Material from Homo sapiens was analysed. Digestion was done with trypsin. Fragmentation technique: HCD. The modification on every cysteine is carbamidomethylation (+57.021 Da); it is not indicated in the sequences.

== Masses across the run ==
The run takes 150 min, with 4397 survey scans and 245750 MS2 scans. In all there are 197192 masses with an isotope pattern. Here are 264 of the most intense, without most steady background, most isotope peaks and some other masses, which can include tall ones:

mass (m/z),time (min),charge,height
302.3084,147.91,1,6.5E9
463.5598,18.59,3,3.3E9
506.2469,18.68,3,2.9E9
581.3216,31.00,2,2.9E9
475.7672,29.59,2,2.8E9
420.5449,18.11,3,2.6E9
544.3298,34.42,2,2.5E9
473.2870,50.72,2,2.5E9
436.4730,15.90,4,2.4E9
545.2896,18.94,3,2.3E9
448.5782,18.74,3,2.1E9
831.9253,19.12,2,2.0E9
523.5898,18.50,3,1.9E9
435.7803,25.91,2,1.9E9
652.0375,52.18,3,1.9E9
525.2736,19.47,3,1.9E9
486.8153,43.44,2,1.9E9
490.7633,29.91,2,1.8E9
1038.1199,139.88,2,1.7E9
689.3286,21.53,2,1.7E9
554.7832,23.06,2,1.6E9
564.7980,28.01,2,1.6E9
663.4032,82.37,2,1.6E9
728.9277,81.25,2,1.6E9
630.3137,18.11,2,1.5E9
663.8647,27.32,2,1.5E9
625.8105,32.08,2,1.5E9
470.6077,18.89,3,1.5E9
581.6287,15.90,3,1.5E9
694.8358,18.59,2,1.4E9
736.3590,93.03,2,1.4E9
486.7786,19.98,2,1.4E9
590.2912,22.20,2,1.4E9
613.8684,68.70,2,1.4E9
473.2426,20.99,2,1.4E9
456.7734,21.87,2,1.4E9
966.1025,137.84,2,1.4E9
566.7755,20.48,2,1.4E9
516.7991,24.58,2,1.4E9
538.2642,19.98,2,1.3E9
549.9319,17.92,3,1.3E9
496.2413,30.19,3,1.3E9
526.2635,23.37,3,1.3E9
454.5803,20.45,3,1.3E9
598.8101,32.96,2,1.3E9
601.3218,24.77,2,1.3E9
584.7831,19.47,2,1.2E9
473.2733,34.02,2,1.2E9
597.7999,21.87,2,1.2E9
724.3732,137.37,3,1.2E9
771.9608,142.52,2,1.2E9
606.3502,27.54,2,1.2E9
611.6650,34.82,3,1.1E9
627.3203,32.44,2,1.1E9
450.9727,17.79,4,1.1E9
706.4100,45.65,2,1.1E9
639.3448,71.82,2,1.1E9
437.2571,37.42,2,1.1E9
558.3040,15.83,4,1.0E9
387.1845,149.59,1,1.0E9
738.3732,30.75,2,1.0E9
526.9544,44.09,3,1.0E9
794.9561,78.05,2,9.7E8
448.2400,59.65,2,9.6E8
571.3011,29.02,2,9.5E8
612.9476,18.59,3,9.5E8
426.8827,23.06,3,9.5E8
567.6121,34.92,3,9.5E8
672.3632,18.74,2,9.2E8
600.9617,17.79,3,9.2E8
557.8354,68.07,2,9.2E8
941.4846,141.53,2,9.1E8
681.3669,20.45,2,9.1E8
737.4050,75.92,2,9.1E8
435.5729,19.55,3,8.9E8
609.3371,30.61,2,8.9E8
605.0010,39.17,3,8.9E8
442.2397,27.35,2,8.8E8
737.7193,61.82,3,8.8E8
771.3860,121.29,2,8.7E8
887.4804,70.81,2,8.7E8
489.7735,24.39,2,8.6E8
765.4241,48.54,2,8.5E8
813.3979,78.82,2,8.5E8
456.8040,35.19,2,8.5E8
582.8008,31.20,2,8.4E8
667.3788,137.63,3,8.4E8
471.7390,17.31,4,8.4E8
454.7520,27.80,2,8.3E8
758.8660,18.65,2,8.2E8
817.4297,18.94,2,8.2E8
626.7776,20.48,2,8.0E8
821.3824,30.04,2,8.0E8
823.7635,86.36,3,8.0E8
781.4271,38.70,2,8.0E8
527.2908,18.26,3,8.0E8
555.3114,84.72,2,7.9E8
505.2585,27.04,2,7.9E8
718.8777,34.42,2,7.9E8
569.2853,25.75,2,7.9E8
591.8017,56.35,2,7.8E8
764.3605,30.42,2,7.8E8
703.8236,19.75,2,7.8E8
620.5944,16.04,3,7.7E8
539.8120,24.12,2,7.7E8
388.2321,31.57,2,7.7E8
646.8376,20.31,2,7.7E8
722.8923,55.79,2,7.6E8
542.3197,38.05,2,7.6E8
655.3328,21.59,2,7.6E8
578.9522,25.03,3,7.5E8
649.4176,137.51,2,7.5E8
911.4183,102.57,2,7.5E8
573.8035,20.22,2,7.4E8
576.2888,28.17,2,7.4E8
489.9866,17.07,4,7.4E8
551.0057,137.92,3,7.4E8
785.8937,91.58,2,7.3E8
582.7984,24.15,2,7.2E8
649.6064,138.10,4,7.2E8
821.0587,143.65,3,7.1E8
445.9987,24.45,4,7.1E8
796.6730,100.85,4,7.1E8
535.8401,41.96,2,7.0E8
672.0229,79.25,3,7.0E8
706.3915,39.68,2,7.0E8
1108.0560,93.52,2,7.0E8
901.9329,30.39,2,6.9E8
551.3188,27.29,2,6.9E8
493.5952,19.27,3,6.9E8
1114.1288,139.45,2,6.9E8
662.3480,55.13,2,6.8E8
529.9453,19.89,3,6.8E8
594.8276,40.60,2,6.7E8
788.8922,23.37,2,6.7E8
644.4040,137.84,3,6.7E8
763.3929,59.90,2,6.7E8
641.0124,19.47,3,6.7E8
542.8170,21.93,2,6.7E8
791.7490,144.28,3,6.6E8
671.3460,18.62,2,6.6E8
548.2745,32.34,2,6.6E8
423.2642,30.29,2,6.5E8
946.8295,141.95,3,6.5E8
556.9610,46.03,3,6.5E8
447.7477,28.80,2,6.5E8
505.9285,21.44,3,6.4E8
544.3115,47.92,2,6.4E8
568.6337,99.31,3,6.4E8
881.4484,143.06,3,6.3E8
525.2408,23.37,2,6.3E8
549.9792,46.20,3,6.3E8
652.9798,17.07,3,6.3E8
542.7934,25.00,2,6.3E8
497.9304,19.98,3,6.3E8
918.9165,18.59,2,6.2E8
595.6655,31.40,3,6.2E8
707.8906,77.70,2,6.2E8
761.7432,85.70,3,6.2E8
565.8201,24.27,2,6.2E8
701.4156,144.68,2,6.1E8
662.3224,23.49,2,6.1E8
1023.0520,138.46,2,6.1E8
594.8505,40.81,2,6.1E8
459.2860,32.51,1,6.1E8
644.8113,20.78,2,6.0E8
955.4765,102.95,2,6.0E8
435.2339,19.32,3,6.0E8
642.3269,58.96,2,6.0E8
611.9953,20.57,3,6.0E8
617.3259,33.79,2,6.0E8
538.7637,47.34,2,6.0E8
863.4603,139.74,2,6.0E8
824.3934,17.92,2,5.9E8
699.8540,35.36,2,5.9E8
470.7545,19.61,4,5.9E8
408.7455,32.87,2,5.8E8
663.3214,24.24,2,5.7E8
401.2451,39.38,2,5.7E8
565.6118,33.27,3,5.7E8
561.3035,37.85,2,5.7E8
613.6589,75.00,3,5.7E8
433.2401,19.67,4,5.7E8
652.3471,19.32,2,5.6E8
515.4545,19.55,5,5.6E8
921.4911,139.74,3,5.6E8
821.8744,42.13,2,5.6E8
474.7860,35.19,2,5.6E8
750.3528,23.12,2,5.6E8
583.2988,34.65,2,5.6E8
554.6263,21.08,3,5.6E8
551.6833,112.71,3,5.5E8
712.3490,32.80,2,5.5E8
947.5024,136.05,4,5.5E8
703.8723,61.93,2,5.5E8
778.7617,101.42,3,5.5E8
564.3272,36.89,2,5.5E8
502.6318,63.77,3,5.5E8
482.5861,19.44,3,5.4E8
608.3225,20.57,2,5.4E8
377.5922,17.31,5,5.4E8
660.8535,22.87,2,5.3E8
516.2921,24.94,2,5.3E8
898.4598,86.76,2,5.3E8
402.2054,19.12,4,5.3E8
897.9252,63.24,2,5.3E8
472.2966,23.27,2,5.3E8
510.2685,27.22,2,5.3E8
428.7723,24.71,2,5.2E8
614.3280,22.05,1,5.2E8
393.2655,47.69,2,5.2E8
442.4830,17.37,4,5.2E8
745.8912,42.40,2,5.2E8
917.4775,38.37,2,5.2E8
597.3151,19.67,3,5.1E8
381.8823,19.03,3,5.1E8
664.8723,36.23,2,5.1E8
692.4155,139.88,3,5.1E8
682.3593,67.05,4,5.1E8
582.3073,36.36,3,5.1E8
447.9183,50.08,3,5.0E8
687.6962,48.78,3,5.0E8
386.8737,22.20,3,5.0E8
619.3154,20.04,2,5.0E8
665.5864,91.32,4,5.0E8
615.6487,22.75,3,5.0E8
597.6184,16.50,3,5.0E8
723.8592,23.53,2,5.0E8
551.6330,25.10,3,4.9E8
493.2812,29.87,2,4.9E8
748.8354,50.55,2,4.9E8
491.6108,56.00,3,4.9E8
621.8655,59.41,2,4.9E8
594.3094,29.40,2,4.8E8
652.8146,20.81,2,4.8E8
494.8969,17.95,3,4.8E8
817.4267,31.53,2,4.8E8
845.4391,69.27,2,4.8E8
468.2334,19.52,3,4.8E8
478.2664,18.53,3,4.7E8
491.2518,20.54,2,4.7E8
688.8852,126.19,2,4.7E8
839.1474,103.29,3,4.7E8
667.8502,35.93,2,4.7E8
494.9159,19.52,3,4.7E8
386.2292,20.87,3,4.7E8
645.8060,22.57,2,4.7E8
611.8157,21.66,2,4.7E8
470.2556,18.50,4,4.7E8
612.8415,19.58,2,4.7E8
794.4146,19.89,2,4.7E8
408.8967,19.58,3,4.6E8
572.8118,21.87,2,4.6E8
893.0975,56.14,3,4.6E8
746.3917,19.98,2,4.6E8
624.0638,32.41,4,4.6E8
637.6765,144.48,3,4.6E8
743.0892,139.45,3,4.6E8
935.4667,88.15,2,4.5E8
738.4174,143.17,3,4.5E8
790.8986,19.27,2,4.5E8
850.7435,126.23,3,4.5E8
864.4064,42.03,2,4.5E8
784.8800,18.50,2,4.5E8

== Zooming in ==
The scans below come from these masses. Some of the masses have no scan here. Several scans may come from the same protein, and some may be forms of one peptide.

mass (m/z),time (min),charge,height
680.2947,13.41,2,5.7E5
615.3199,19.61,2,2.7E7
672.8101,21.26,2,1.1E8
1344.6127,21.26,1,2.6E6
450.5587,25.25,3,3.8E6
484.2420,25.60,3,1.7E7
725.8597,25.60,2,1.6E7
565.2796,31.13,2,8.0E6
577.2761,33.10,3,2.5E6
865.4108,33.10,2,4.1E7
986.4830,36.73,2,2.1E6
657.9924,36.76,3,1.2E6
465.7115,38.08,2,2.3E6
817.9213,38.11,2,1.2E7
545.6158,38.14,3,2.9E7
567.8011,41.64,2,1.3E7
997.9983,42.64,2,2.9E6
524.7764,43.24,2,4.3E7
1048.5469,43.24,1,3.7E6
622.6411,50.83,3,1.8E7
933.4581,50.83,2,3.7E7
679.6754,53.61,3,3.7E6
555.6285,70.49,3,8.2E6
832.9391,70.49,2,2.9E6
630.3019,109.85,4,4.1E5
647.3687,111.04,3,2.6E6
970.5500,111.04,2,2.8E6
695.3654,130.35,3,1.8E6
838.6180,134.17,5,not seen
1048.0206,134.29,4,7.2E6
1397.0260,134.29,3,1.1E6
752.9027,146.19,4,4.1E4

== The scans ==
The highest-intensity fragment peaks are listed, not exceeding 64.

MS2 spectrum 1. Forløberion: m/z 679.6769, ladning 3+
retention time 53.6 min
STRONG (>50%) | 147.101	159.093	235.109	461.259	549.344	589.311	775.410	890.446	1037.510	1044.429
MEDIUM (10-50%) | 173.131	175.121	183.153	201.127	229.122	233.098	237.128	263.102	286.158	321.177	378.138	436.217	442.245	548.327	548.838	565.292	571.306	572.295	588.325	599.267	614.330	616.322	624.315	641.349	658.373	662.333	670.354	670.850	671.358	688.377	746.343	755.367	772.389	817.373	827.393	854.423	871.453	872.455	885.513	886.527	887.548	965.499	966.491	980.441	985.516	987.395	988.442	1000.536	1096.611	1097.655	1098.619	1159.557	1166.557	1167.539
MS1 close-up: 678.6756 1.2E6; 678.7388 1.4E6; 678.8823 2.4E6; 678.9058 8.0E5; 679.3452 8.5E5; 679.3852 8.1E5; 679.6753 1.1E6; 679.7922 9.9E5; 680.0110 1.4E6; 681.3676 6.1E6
Peak annotations: 175.121 is y1, 461.259 is y4, 589.311 is y5, 688.377 is y6, 775.410 is y7, 890.446 is y8, 1037.510 is y9, 1166.557 is y10, 286.158 is b2, 442.245 is b4, 641.349 is b6, 321.177 is b6++, 772.389 is b7, 871.453 is b8, 571.306 is y5-H2O, 572.295 is y5-NH3, 671.358 is y6-NH3, 624.315 is b6-NH3, 755.367 is b7-NH3, 854.423 is b8-NH3, 565.292 is b10-H2O++
Plausible peptides:
1. K[+43.0058]NGVQAMVEFDSVQSAQR (favoured, 70%)
2. [+43.0058]-KNGVQAMVEFDSVQSAQR (outside chance, 15%)
The fragments leave the site open.
Source protein: Heterogeneous nuclear ribonucleoprotein L (HNRNPL, P14866)

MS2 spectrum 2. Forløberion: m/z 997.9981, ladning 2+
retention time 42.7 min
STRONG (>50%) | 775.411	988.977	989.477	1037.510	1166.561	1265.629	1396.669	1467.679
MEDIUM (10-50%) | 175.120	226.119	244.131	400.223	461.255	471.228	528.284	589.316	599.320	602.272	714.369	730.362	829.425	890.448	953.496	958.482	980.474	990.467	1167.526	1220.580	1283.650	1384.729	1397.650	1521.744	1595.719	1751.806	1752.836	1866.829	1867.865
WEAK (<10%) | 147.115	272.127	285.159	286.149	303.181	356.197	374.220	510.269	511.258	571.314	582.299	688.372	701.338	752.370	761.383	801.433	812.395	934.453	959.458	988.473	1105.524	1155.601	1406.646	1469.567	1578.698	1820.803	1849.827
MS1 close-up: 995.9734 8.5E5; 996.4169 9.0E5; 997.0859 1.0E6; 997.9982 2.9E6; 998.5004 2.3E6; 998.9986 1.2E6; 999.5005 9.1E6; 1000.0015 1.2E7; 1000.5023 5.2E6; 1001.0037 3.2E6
Peak annotations: 175.120 is y1, 303.181 is y2, 374.220 is y3, 461.255 is y4, 589.316 is y5, 688.372 is y6, 775.411 is y7, 890.448 is y8, 1037.510 is y9, 1166.561 is y10, 1265.629 is y11, 1396.669 is y12, 1467.679 is y13, 1595.719 is y14, 1751.806 is y16, 1866.829 is y17, 244.131 is b2, 400.223 is b4, 528.284 is b5, 599.320 is b6, 730.362 is b7, 829.425 is b8, 958.482 is b9, 1105.524 is b10, 1220.580 is b11, 1406.646 is b13, 286.149 is y2-NH3, 1578.698 is y14-NH3, 1849.827 is y17-NH3, 226.119 is b2-H2O, 510.269 is b5-H2O, 511.258 is b5-NH3, 582.299 is b6-NH3, 812.395 is b8-NH3, 471.228 is b9-NH3++, 602.272 is b11-NH3++, 801.433 is a8, 988.977 is p-H2O++, 989.477 is p-NH3++, 272.127 is N[+0.9840]GV internal, 285.159 is GVQ internal, 356.197 is GVQA internal
Plausible peptides:
1. KN[+0.9840]GVQAMVEFDSVQSAQR (probable, 90%)
Source protein: Heterogeneous nuclear ribonucleoprotein L (HNRNPL, P14866)

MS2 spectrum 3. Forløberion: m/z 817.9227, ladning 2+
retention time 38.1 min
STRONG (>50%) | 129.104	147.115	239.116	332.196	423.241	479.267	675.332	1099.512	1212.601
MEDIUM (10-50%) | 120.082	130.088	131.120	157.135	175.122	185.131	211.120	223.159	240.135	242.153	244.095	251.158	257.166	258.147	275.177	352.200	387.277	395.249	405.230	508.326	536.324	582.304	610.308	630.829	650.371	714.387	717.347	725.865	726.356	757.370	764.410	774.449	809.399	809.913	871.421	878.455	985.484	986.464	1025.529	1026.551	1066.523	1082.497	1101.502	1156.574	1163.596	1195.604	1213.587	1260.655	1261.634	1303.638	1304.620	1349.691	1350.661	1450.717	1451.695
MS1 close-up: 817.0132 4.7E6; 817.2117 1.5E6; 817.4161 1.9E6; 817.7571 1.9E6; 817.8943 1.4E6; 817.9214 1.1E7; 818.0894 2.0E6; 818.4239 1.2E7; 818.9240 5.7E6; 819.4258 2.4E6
Peak annotations: 147.115 is y1, 275.177 is y2, 332.196 is y3, 479.267 is y4, 610.308 is y5, 757.370 is y6, 871.421 is y7, 1099.512 is y9, 1212.601 is y10, 675.332 is y11++, 1450.717 is y12, 725.865 is y12++, 185.131 is b2, 423.241 is b4, 536.324 is b5, 650.371 is b6, 764.410 is b7, 878.455 is b8, 1025.529 is b9, 1156.574 is b10, 1303.638 is b11, 129.104 is y1-H2O, 130.088 is y1-NH3, 257.166 is y2-H2O, 258.147 is y2-NH3, 1082.497 is y9-NH3, 717.347 is y12-NH3++, 405.230 is b4-H2O, 157.135 is a2, 508.326 is a5, 809.399 is p-NH3++, 211.120 is TH-CO internal, 239.116 is TH internal, 352.200 is ITH internal, 120.082 is immonium F
Plausible peptides:
1. AITHLNNNFMFGQK (secure, 99%)
Source protein: Heterogeneous nuclear ribonucleoprotein L (HNRNPL, P14866)

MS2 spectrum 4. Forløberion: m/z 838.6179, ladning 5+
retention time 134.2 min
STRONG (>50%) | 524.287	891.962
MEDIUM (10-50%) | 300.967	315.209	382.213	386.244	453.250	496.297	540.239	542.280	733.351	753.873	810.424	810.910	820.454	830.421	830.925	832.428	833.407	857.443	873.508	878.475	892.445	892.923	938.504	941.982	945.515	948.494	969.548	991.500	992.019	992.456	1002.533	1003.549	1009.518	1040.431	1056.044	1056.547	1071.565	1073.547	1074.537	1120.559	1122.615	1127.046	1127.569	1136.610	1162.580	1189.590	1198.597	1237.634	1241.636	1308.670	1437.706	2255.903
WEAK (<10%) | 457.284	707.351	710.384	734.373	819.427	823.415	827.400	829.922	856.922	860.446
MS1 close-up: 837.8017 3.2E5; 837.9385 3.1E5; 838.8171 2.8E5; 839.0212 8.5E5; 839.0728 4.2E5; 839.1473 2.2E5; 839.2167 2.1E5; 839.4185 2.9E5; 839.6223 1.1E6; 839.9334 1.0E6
Peak annotations: 827.400 is y7, 1241.636 is y11, 753.873 is y14++, 810.424 is y15++, 891.962 is y16++, 948.494 is y17++, 1127.046 is y20++, 1162.580 is y21++, 733.351 is b6, 832.428 is b7, 945.515 is b8, 1002.533 is b9, 1073.547 is b10, 1127.569 is y10-NH3, 1189.590 is y22-NH3++
Plausible peptides:
1. LVEFEDVLGACNAVNYAADNQIYIAGHPAFVNYSTSQK (probable, 90%)
Source protein: Heterogeneous nuclear ribonucleoprotein L (HNRNPL, P14866)

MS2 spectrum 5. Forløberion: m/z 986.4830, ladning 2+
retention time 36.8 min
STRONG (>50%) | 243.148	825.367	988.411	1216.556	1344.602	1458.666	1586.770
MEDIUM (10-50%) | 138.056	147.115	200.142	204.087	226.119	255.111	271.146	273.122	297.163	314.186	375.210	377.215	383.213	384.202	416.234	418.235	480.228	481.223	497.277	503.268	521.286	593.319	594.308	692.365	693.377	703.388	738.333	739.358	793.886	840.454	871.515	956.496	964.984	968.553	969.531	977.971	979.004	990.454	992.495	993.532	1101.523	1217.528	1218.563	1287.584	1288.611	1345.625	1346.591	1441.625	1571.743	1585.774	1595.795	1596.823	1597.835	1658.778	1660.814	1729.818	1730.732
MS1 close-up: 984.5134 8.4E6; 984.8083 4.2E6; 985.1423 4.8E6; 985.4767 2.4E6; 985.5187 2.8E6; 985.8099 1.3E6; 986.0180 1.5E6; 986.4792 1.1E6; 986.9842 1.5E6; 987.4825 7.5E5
Peak annotations: 147.115 is y1, 521.286 is y4, 738.333 is y6, 825.367 is y7, 1101.523 is y9, 1216.556 is y10, 1287.584 is y11, 1344.602 is y12, 1458.666 is y13, 1571.743 is y14, 1658.778 is y15, 1729.818 is y16, 243.148 is b2, 314.186 is b3, 503.268 is y4-H2O, 1441.625 is y13-NH3, 226.119 is b2-NH3, 297.163 is b3-NH3, 383.213 is b4-H2O, 497.277 is b5-NH3, 977.971 is p-NH3++
Plausible peptides:
1. AK[+43.0058]ASLNGADIYSGCCTLK (probable, 90%)
Source protein: Heterogeneous nuclear ribonucleoprotein L (HNRNPL, P14866)

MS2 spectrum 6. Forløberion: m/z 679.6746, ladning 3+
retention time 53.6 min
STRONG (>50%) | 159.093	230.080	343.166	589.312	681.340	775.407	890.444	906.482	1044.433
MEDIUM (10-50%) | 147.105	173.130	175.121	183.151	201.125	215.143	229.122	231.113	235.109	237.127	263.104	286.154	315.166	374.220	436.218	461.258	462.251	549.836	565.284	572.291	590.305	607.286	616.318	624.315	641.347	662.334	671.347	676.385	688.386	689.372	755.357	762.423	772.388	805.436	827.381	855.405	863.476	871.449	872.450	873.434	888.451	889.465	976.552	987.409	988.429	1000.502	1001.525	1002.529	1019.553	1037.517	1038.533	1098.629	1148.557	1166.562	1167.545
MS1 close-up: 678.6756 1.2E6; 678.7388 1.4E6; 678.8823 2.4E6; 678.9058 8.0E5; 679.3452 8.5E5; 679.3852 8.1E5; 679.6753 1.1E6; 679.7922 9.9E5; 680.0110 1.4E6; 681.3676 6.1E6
Relative to scan 2, this peptide measures about 42.02 Da heavier. Recurring here: that scan's y3, y4, y5, y6, y7, y8, y9 and y10. Moved by the same mass: scan 2's b2 to 286.154, b6 to 641.347, b7 to 772.388, b8 to 871.449, b9 to 1000.502.
Peak annotations: 175.121 is y1, 374.220 is y3, 461.258 is y4, 589.312 is y5, 688.386 is y6, 775.407 is y7, 890.444 is y8, 1037.517 is y9, 1166.562 is y10, 286.154 is b2, 641.347 is b6, 772.388 is b7, 871.449 is b8, 1000.502 is b9, 572.291 is y5-NH3, 671.347 is y6-NH3, 1148.557 is y10-H2O, 624.315 is b6-NH3, 755.357 is b7-NH3, 565.284 is b10-H2O++
Plausible peptides:
1. K[+43.0058]NGVQAMVEFDSVQSAQR (probable, 85%)
Source protein: Heterogeneous nuclear ribonucleoprotein L (HNRNPL, P14866)

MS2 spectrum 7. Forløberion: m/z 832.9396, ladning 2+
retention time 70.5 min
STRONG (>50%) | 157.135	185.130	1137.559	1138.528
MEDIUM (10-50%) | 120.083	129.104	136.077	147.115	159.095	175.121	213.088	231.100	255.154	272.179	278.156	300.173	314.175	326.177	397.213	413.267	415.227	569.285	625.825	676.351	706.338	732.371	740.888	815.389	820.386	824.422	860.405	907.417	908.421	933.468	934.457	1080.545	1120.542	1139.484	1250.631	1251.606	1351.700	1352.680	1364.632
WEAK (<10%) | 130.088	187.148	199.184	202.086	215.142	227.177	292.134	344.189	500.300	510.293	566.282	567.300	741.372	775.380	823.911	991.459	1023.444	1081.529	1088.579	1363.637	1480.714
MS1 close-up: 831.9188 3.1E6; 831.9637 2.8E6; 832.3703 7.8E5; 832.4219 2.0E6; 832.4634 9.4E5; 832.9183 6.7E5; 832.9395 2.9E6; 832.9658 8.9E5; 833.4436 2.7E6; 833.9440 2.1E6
Peak annotations: 147.115 is y1, 278.156 is y2, 569.285 is y4, 706.338 is y5, 820.386 is y6, 933.468 is y7, 1080.545 is y8, 1137.559 is y9, 1250.631 is y10, 625.825 is y10++, 1351.700 is y11, 676.351 is y11++, 1480.714 is y12, 740.888 is y12++, 185.130 is b2, 314.175 is b3, 415.227 is b4, 129.104 is y1-H2O, 130.088 is y1-NH3, 1120.542 is y9-NH3, 732.371 is y12-NH3++, 397.213 is b4-H2O, 510.293 is b5-H2O, 157.135 is a2, 824.422 is p-NH3++, 187.148 is TL-CO internal, 213.088 is ET-H2O internal, 215.142 is TL internal, 231.100 is ET internal, 292.134 is YQ internal, 120.083 is immonium F, 136.077 is immonium Y
Plausible peptides:
1. ALETLGFLNHYQMK (secure, 99%)
Source protein: Heterogeneous nuclear ribonucleoprotein L (HNRNPL, P14866)

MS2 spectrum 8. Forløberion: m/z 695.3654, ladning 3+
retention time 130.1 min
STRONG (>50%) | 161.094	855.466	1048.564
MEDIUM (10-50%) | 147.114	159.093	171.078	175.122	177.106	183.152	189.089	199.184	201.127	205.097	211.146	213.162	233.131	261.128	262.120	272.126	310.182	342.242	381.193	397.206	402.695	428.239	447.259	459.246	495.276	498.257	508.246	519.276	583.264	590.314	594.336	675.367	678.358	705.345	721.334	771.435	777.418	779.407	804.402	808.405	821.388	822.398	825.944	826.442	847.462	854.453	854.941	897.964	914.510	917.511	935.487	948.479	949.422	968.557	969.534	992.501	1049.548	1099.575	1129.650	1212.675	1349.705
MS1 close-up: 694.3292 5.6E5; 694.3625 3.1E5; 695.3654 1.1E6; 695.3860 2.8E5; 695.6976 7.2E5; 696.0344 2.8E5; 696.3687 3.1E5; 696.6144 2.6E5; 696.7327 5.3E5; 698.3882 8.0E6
Peak annotations: 147.114 is y1, 310.182 is y2, 397.206 is y3, 498.257 is y4, 855.466 is y7, 428.239 is y7++, 968.557 is y8, 1099.575 is y9, 1212.675 is y10, 1349.705 is y11, 675.367 is y11++, 777.418 is y13++, 825.944 is y14++, 854.453 is y15++, 897.964 is y16++, 948.479 is y17++, 189.089 is b2, 171.078 is b2-H2O, 272.126 is b3-H2O, 161.094 is a2, 495.276 is HLML internal, 826.442 is y14++ 13C
Plausible peptides:
1. TSTSGPGFHLMLPFITSYK (secure, 99%)
Source protein: Erlin-2 (ERLIN2, O94905)

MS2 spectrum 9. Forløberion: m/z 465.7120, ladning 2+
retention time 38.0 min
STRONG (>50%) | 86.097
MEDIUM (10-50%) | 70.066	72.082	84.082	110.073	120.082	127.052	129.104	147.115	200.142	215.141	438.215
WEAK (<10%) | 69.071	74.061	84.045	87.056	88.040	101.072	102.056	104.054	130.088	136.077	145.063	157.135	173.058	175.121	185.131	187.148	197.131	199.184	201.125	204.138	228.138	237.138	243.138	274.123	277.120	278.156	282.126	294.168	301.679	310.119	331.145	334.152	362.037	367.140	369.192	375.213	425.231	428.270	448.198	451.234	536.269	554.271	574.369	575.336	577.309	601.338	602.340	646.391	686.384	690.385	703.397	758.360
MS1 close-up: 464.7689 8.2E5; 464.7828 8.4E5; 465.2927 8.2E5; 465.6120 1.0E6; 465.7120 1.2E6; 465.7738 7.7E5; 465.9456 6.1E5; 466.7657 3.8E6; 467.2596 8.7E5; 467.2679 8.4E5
Peak annotations: 147.115 is y1, 278.156 is y2, 425.231 is y3, 554.271 is y4, 758.360 is y6, 173.058 is b2, 129.104 is y1-H2O, 130.088 is y1-NH3, 145.063 is a2, 84.045 is immonium E-H2O, 84.082 is immonium K-NH3, 88.040 is immonium D, 102.056 is immonium E, 104.054 is immonium M, 120.082 is immonium F
Plausible peptides:
1. GDGFEFMK (favoured, 70%)
Source protein: Spermidine synthase (SRM, P19623), if the peptide is right

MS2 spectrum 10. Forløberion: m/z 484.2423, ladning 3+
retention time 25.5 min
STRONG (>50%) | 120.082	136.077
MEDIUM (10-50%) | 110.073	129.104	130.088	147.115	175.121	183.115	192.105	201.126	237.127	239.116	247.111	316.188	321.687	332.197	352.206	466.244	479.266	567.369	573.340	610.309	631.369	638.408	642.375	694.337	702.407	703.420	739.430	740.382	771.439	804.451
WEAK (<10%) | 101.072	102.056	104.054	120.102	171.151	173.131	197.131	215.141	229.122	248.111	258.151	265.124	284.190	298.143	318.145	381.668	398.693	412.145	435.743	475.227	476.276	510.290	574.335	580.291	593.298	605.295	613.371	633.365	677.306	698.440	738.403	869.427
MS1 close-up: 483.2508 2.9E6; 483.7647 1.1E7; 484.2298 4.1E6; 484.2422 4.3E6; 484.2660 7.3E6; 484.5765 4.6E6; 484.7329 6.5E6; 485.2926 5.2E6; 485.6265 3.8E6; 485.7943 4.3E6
Against scan 3, the neutral mass is about 184.13 Da lighter. The peaks in common include that scan's y1, y3, y4 and y5. Shifted by that mass: that scan's b4 to 239.116 (b2 here), b5 to 352.206 (b3 here), b6 to 466.244 (b4 here), b7 to 580.291 (b5 here), b8 to 694.337 (b6 here).
Peak annotations: 147.115 is y1, 332.197 is y3, 479.266 is y4, 610.309 is y5, 239.116 is b2, 352.206 is b3, 466.244 is b4, 580.291 is b5, 694.337 is b6, 129.104 is y1-H2O, 130.088 is y1-NH3, 258.151 is y2-NH3, 677.306 is b6-NH3, 101.072 is immonium Q, 104.054 is immonium M, 110.073 is immonium H, 120.082 is immonium F
Plausible peptides:
1. THLNNNFMFGQK (secure, 99%)
Source protein: Heterogeneous nuclear ribonucleoprotein L (HNRNPL, P14866)

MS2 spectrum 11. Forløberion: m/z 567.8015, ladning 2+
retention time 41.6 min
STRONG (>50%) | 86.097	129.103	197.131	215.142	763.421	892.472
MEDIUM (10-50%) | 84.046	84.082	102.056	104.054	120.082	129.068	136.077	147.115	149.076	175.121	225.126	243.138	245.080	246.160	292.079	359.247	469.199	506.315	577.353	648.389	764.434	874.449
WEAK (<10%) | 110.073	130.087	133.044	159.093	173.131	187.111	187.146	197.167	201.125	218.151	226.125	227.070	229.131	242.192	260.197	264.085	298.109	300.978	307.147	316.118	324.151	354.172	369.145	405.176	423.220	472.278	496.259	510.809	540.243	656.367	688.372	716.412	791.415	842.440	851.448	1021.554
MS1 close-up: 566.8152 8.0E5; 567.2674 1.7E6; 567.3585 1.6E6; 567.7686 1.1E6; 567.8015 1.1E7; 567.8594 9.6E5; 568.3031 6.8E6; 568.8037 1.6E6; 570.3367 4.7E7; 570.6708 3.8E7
Peak annotations: 175.121 is y1, 246.160 is y2, 359.247 is y3, 506.315 is y4, 577.353 is y5, 648.389 is y6, 763.421 is y7, 892.472 is y8, 243.138 is b2, 229.131 is y2-NH3, 874.449 is y8-H2O, 225.126 is b2-H2O, 354.172 is b3-H2O, 469.199 is b4-H2O, 540.243 is b5-H2O, 102.056 is a1, 215.142 is a2, 227.070 is ED-H2O internal, 245.080 is ED internal, 298.109 is EDA-H2O internal, 316.118 is EDA internal, 84.046 is immonium E-H2O, 86.097 is immonium L/I, 120.082 is immonium F
Plausible peptides:
1. EIEDAAFLAR (secure, 99%)
Source protein: Erlin-2 (ERLIN2, O94905) (or a close relative)

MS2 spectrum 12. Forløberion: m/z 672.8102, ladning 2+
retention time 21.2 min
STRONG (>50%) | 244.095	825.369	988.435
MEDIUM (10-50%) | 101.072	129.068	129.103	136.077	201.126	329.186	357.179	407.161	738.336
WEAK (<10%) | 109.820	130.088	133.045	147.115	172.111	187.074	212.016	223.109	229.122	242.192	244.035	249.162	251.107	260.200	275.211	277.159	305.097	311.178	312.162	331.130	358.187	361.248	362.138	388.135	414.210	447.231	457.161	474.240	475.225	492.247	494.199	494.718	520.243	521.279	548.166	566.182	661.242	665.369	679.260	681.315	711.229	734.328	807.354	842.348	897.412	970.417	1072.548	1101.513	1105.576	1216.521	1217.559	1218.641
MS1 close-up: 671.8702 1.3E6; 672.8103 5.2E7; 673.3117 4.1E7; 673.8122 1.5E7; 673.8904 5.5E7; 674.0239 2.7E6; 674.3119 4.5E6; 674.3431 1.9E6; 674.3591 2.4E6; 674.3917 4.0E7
Relative to scan 5, the neutral mass is about 627.35 Da lighter. Shared peaks include scan 5's y1, y4, y6, y7 and y9.
Peak annotations: 147.115 is y1, 260.200 is y2, 361.248 is y3, 521.279 is y4, 681.315 is y5, 738.336 is y6, 825.369 is y7, 988.435 is y8, 494.718 is y8++, 1101.513 is y9, 129.068 is b2, 244.095 is b3, 357.179 is b4, 520.243 is b5, 129.103 is y1-H2O, 130.088 is y1-NH3, 807.354 is y7-H2O, 970.417 is y8-H2O, 101.072 is a2, 329.186 is a4, 492.247 is a5, 187.074 is AD internal, 201.126 is DI-CO internal, 223.109 is YS-CO internal, 229.122 is DI internal, 249.162 is IY-CO internal, 251.107 is YS internal, 277.159 is IY internal, 305.097 is SGC internal, 133.045 is immonium C(cam), 136.077 is immonium Y
Plausible peptides:
1. GADIYSGCCTLK (secure, 99%)
Source protein: Heterogeneous nuclear ribonucleoprotein L (HNRNPL, P14866)

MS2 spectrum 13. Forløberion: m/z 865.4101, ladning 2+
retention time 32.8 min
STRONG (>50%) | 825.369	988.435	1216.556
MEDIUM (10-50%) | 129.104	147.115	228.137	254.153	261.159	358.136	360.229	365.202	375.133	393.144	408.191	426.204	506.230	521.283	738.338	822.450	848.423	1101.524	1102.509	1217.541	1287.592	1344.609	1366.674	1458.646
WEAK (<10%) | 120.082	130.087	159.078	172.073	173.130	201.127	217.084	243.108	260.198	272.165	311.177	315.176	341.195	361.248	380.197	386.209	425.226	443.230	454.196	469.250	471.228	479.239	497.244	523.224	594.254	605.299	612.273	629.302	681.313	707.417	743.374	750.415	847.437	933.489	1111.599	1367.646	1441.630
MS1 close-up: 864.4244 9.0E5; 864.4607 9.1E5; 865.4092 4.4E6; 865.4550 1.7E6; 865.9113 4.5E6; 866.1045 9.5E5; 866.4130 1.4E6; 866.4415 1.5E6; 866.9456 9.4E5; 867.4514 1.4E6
Relative to scan 12, the neutral mass is about 385.20 Da heavier. The peaks in common include that scan's y2, y3, y4, y5, y6, y7, y8 and y9. Moved by the same mass: scan 12's b3 to 629.302 (b7 here).
Peak annotations: 147.115 is y1, 260.198 is y2, 361.248 is y3, 521.283 is y4, 681.313 is y5, 738.338 is y6, 825.369 is y7, 988.435 is y8, 1101.524 is y9, 1216.556 is y10, 1287.592 is y11, 1344.609 is y12, 1458.646 is y13, 159.078 is b2, 272.165 is b3, 386.209 is b4, 443.230 is b5, 629.302 is b7, 129.104 is y1-H2O, 130.087 is y1-NH3, 1441.630 is y13-NH3, 254.153 is b3-H2O, 425.226 is b5-H2O, 426.204 is b5-NH3, 497.244 is b6-NH3, 612.273 is b7-NH3, 172.073 is NG internal, 173.130 is SL-CO internal, 201.127 is SL internal, 228.137 is LN internal
Plausible peptides:
1. ASLNGADIYSGCCTLK (secure, 99%)
Source protein: Heterogeneous nuclear ribonucleoprotein L (HNRNPL, P14866)

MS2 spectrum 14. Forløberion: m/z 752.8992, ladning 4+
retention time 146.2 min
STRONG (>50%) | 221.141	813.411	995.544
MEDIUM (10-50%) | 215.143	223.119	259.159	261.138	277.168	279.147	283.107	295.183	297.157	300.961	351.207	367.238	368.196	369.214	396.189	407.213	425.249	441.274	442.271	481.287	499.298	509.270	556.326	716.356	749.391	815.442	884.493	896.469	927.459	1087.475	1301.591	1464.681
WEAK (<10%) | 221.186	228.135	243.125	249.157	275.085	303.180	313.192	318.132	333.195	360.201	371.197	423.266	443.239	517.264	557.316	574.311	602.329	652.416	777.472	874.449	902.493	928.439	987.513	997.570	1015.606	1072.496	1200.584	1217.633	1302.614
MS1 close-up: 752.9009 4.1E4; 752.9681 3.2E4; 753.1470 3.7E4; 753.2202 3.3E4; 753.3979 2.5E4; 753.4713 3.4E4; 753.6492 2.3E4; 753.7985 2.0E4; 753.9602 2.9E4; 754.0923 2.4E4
Peak annotations: 303.180 is y2, 499.298 is y4, 556.326 is y5, 716.356 is y6, 813.411 is y7, 407.213 is y7++, 927.459 is y8, 1087.475 is y9, 1200.584 is y10, 1301.591 is y11, 1464.681 is y12, 215.143 is b2, 442.271 is b4, 652.416 is b6, 902.493 is b8, 1015.606 is b9, 425.249 is b4-NH3, 884.493 is b8-H2O, 997.570 is b9-H2O, 318.132 is TTD internal
Plausible peptides:
1. TILNPIYSITTDVLYTICNPCGPVQR (secure, 99%)
Source protein: Heterogeneous nuclear ribonucleoprotein L (HNRNPL, P14866)

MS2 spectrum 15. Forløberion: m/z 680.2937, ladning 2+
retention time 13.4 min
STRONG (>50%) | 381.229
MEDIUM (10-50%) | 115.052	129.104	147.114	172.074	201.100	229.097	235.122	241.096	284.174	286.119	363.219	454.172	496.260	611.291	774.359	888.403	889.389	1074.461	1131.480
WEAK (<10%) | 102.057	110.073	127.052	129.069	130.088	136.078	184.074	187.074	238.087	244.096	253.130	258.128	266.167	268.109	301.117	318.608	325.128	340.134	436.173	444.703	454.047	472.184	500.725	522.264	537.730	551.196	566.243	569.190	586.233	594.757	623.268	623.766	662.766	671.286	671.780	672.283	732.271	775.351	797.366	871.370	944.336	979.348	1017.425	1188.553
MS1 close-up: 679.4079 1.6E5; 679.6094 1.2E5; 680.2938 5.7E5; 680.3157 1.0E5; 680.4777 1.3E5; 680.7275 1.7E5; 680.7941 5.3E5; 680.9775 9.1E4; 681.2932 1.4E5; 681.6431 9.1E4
Peak annotations: 147.114 is y1, 284.174 is y2, 381.229 is y3, 496.260 is y4, 611.291 is y5, 774.359 is y6, 888.403 is y7, 444.703 is y7++, 1017.425 is y8, 1074.461 is y9, 537.730 is y9++, 1131.480 is y10, 566.243 is y10++, 594.757 is y11++, 623.268 is y12++, 115.052 is b2, 172.074 is b3, 229.097 is b4, 286.119 is b5, 472.184 is b7, 979.348 is b11, 129.104 is y1-H2O, 130.088 is y1-NH3, 266.167 is y2-H2O, 363.219 is y3-H2O, 871.370 is y7-NH3, 586.233 is y11-NH3++, 268.109 is b5-H2O, 325.128 is b6-H2O, 454.172 is b7-H2O, 732.271 is b9-NH3, 201.100 is a4, 671.286 is p-H2O++, 671.780 is p-NH3++, 187.074 is GE internal, 235.122 is PH internal, 244.096 is EN internal, 301.117 is GEN internal, 102.057 is immonium E, 110.073 is immonium H, 136.078 is immonium Y, 623.766 is y12++ 13C, 672.283 is p-NH3++ 13C
Plausible peptides:
1. GGGGGGENYDDPHK (secure, 99%)
Source protein: Heterogeneous nuclear ribonucleoprotein L (HNRNPL, P14866)

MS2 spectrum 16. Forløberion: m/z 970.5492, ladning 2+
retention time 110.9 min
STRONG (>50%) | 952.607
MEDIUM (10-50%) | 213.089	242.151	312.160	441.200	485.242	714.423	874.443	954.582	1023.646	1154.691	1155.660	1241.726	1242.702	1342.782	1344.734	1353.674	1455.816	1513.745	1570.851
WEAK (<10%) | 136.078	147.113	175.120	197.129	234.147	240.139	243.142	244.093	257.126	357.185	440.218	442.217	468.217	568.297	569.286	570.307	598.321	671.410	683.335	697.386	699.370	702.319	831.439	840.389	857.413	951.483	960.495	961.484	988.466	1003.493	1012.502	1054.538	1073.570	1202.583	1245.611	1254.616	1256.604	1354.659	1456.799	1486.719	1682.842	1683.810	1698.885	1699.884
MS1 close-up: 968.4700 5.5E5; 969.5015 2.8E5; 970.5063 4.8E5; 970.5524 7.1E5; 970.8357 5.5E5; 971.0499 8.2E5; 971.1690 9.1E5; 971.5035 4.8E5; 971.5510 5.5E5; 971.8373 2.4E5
Peak annotations: 175.120 is y1, 952.607 is y9, 1023.646 is y10, 1154.691 is y11, 1241.726 is y12, 1342.782 is y13, 1455.816 is y14, 1570.851 is y15, 242.151 is b2, 485.242 is b4, 598.321 is b5, 699.370 is b6, 988.466 is b9, 468.217 is b4-NH3, 960.495 is a9, 244.093 is QD internal, 257.126 is QQ internal
Plausible peptides:
1. LQQDLTSMAPGLVIQAVR (secure, 99%)
Source protein: Erlin-2 (ERLIN2, O94905)

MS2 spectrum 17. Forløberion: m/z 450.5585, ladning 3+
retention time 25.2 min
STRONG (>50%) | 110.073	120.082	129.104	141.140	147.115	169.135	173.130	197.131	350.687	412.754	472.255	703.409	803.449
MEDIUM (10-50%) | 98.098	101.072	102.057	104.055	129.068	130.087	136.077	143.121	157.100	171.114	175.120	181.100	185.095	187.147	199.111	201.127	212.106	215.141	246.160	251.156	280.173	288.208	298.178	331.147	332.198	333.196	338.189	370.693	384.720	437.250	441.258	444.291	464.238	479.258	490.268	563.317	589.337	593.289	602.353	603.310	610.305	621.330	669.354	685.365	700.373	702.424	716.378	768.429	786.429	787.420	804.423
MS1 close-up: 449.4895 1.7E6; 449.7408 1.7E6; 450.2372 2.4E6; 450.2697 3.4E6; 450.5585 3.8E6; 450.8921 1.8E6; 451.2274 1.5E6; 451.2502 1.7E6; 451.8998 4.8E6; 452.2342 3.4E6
Against scan 10, the neutral mass is about 101.05 Da lighter. Recurring here: that scan's y1, y3, y4 and y5. Shifted by that mass: that scan's b3 to 251.156 (b2 here), b6 to 593.289 (b5 here).
Peak annotations: 147.115 is y1, 332.198 is y3, 479.258 is y4, 610.305 is y5, 251.156 is b2, 593.289 is b5, 129.104 is y1-H2O, 130.087 is y1-NH3, 101.072 is immonium Q, 104.055 is immonium M, 110.073 is immonium H, 120.082 is immonium F
Plausible peptides:
1. HLNNNFMFGQK (favoured, 80%)
Source protein: Heterogeneous nuclear ribonucleoprotein L (HNRNPL, P14866), if the peptide is right

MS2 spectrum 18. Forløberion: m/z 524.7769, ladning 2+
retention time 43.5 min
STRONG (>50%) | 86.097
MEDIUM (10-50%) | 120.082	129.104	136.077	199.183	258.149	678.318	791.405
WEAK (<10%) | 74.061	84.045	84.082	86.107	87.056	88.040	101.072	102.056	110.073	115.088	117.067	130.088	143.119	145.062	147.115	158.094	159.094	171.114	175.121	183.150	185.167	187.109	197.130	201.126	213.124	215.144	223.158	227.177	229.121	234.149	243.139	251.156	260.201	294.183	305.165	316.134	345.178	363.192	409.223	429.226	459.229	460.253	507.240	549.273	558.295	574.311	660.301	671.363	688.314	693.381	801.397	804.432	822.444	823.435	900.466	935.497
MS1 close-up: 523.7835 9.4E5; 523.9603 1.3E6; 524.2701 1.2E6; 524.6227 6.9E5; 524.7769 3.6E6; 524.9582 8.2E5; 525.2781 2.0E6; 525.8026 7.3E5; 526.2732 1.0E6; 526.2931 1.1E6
Peak annotations: 147.115 is y1, 234.149 is y2, 363.192 is y3, 549.273 is y4, 678.318 is y5, 791.405 is y6, 145.062 is b2, 258.149 is b3, 129.104 is y1-H2O, 130.088 is y1-NH3, 345.178 is y3-H2O, 660.301 is y5-H2O, 117.067 is a2, 143.119 is GL-CO internal, 171.114 is GL internal, 199.183 is LL-CO internal, 215.144 is LE-CO internal, 227.177 is LL internal, 243.139 is LE internal, 316.134 is EW internal, 84.045 is immonium E-H2O, 84.082 is immonium K-NH3, 86.097 is immonium L/I, 102.056 is immonium E, 159.094 is immonium W
Plausible peptides:
1. SGLLEWESK (secure, 99%)
Source protein: Heterogeneous nuclear ribonucleoprotein L (HNRNPL, P14866)

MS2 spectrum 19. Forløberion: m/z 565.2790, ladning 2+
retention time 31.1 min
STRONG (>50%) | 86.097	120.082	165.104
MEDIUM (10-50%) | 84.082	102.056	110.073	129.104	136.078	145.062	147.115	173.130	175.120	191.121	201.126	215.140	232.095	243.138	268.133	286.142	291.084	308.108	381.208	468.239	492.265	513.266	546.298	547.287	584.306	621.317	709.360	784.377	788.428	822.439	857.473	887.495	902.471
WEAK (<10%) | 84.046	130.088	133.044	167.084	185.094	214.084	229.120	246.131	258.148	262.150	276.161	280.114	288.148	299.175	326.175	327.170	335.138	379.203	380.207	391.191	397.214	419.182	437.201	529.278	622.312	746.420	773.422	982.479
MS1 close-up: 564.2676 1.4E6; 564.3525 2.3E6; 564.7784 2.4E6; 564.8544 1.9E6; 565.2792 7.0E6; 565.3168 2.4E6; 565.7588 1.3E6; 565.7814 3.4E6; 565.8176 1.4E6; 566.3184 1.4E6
Peak annotations: 147.115 is y1, 276.161 is y2, 546.298 is y5, 709.360 is y6, 822.439 is y7, 982.479 is y8, 308.108 is b2, 129.104 is y1-H2O, 130.088 is y1-NH3, 258.148 is y2-H2O, 529.278 is y5-NH3, 280.114 is a2, 335.138 is YGN internal, 84.046 is immonium E-H2O, 84.082 is immonium K-NH3, 86.097 is immonium L/I, 102.056 is immonium E, 120.082 is immonium F, 133.044 is immonium C(cam), 136.078 is immonium Y
Plausible peptides:
1. FCLYGNVEK (secure, 99%)
Source protein: Heterogeneous nuclear ribonucleoprotein L (HNRNPL, P14866)

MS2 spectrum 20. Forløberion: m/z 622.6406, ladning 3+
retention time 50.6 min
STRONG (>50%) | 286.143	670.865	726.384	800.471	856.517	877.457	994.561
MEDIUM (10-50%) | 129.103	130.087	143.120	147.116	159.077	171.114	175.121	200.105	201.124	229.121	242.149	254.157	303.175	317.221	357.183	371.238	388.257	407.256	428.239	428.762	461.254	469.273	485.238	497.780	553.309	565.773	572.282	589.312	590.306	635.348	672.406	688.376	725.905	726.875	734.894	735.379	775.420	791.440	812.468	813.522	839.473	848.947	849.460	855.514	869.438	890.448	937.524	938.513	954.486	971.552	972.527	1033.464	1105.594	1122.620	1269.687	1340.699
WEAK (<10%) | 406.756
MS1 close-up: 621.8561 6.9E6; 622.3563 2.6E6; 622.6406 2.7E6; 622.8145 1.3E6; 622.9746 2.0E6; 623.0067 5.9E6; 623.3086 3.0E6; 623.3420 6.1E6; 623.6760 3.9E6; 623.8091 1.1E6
Relative to scan 2, this peptide measures about 129.08 Da lighter. Recurring here: that scan's y1, y2, y4, y5, y6, y7 and y8.
Peak annotations: 175.121 is y1, 303.175 is y2, 461.254 is y4, 589.312 is y5, 688.376 is y6, 775.420 is y7, 890.448 is y8, 357.183 is y3-NH3, 572.282 is y5-NH3
Plausible peptides:
1. NGVQAMVEFDSVQSAQR (probable, 90%)
Source protein: Heterogeneous nuclear ribonucleoprotein L (HNRNPL, P14866)
Apparently also in the isolation window: IGDLQAFQGHGAGNLAGLK (3+, m/z 623.01): 147.116 is y1, 171.114 is b2, 286.143 is b3, 317.221 is y3, 388.257 is y4, 800.471 is y9, 1122.620 is y12, 1269.687 is y13

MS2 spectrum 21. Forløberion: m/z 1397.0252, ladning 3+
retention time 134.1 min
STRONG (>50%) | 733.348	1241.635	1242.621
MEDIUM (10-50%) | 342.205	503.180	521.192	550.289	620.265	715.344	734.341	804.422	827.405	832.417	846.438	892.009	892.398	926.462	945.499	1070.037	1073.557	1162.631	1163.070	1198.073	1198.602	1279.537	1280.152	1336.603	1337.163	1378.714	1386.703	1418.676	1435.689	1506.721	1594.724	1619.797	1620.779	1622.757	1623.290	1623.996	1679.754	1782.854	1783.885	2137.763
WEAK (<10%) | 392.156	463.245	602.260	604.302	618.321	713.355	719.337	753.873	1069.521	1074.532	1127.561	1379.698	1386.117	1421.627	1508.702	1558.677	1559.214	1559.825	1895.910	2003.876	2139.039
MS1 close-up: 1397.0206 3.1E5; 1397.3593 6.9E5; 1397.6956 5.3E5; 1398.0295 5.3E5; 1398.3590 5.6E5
The same neutral mass as scan 4, in a different charge state and at about the same time. The peaks in common include that scan's b6, b7, b8, b10, y7, y11 and y14++.
Peak annotations: 463.245 is y4, 550.289 is y5, 713.355 is y6, 827.405 is y7, 926.462 is y8, 1241.635 is y11, 1435.689 is y13, 1506.721 is y14, 753.873 is y14++, 1619.797 is y15, 1782.854 is y16, 1069.521 is y19++, 1198.073 is y22++, 1622.757 is y30++, 342.205 is b3, 618.321 is b5, 733.348 is b6, 832.417 is b7, 945.499 is b8, 1073.557 is b10, 1418.676 is b13, 715.344 is b6-H2O, 1623.290 is b30-H2O++, 804.422 is a7, 521.192 is EFED internal
Plausible peptides:
1. LVEFEDVLGACNAVNYAADNQIYIAGHPAFVNYSTSQK (secure, 99%)
Source protein: Heterogeneous nuclear ribonucleoprotein L (HNRNPL, P14866)

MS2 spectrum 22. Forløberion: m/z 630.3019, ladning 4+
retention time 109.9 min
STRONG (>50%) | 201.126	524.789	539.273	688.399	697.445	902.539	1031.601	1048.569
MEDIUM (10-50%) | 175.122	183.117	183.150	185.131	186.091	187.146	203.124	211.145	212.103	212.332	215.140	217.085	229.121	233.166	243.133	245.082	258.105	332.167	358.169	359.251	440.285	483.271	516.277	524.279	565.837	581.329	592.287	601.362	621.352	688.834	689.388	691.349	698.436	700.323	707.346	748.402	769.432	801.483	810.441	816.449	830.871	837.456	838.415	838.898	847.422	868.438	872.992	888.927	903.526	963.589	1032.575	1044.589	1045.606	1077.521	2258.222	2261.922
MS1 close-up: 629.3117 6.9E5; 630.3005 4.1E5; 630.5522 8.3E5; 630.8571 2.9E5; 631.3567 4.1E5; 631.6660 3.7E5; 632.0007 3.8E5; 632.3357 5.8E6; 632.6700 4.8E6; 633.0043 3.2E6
Peak annotations: 175.122 is y1, 483.271 is y4, 707.346 is y6, 1077.521 is y9, 539.273 is y9++, 245.082 is b2, 217.085 is a2
Plausible peptides:
1. DEFSYQEMIANLPLCSHPNPR (probable, 90%)
Source protein: Spermidine synthase (SRM, P19623)

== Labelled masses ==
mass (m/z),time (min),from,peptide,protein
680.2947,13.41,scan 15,GGGGGGENYDDPHK,HNRNPL
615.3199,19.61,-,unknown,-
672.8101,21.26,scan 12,GADIYSGCCTLK,HNRNPL
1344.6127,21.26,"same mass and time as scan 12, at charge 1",GADIYSGCCTLK,HNRNPL
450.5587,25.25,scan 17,HLNNNFMFGQK (uncertain),"HNRNPL, if the peptide is right"
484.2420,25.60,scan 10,THLNNNFMFGQK,HNRNPL
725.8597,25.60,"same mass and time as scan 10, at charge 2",THLNNNFMFGQK,HNRNPL
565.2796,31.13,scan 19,FCLYGNVEK,HNRNPL
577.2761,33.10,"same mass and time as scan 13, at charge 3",ASLNGADIYSGCCTLK,HNRNPL
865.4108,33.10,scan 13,ASLNGADIYSGCCTLK,HNRNPL
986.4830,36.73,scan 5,AK[+43.0058]ASLNGADIYSGCCTLK,HNRNPL
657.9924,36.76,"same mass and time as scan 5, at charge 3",AK[+43.0058]ASLNGADIYSGCCTLK,HNRNPL
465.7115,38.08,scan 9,GDGFEFMK (uncertain),"SRM, if the peptide is right"
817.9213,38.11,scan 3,AITHLNNNFMFGQK,HNRNPL
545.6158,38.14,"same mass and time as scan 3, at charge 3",AITHLNNNFMFGQK,HNRNPL
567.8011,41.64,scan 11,EIEDAAFLAR,ERLIN2 (or a close relative)
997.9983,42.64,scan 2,KN[+0.9840]GVQAMVEFDSVQSAQR,HNRNPL
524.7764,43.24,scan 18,SGLLEWESK,HNRNPL
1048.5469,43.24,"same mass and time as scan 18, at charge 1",SGLLEWESK,HNRNPL
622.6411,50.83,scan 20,NGVQAMVEFDSVQSAQR,HNRNPL
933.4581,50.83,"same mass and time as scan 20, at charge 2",NGVQAMVEFDSVQSAQR,HNRNPL
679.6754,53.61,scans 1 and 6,K[+43.0058]NGVQAMVEFDSVQSAQR,HNRNPL
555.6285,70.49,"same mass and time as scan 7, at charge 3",ALETLGFLNHYQMK,HNRNPL
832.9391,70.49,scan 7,ALETLGFLNHYQMK,HNRNPL
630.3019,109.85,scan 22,DEFSYQEMIANLPLCSHPNPR,SRM
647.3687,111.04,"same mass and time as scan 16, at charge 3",LQQDLTSMAPGLVIQAVR,ERLIN2
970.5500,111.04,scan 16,LQQDLTSMAPGLVIQAVR,ERLIN2
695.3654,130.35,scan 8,TSTSGPGFHLMLPFITSYK,ERLIN2
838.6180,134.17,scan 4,LVEFEDVLGACNAVNYAADNQIYIAGHPAFVNYSTSQK,HNRNPL
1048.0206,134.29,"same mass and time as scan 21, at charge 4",LVEFEDVLGACNAVNYAADNQIYIAGHPAFVNYSTSQK,HNRNPL
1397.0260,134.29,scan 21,LVEFEDVLGACNAVNYAADNQIYIAGHPAFVNYSTSQK,HNRNPL
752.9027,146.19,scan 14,TILNPIYSITTDVLYTICNPCGPVQR,HNRNPL

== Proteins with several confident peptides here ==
- Scans 1, 2, 3, 4, 5, 6, 7, 10, 12, 13, 14, 15, 18, 19, 20 and 21: 13 peptides of Heterogeneous nuclear ribonucleoprotein L (HNRNPL, P14866). These scans cover residues 84-97, 141-178, 198-223, 229-264, 403-411, 435-448, 544-552 and 555-568 of its 589 residues. Scan 17 may belong here too.
- Scans 8, 11 and 16: 3 peptides of Erlin-2 (ERLIN2, O94905). These scans cover residues 42-60, 152-169 and 244-253 of its 339 residues. 1 of the peptides could also come from a close relative.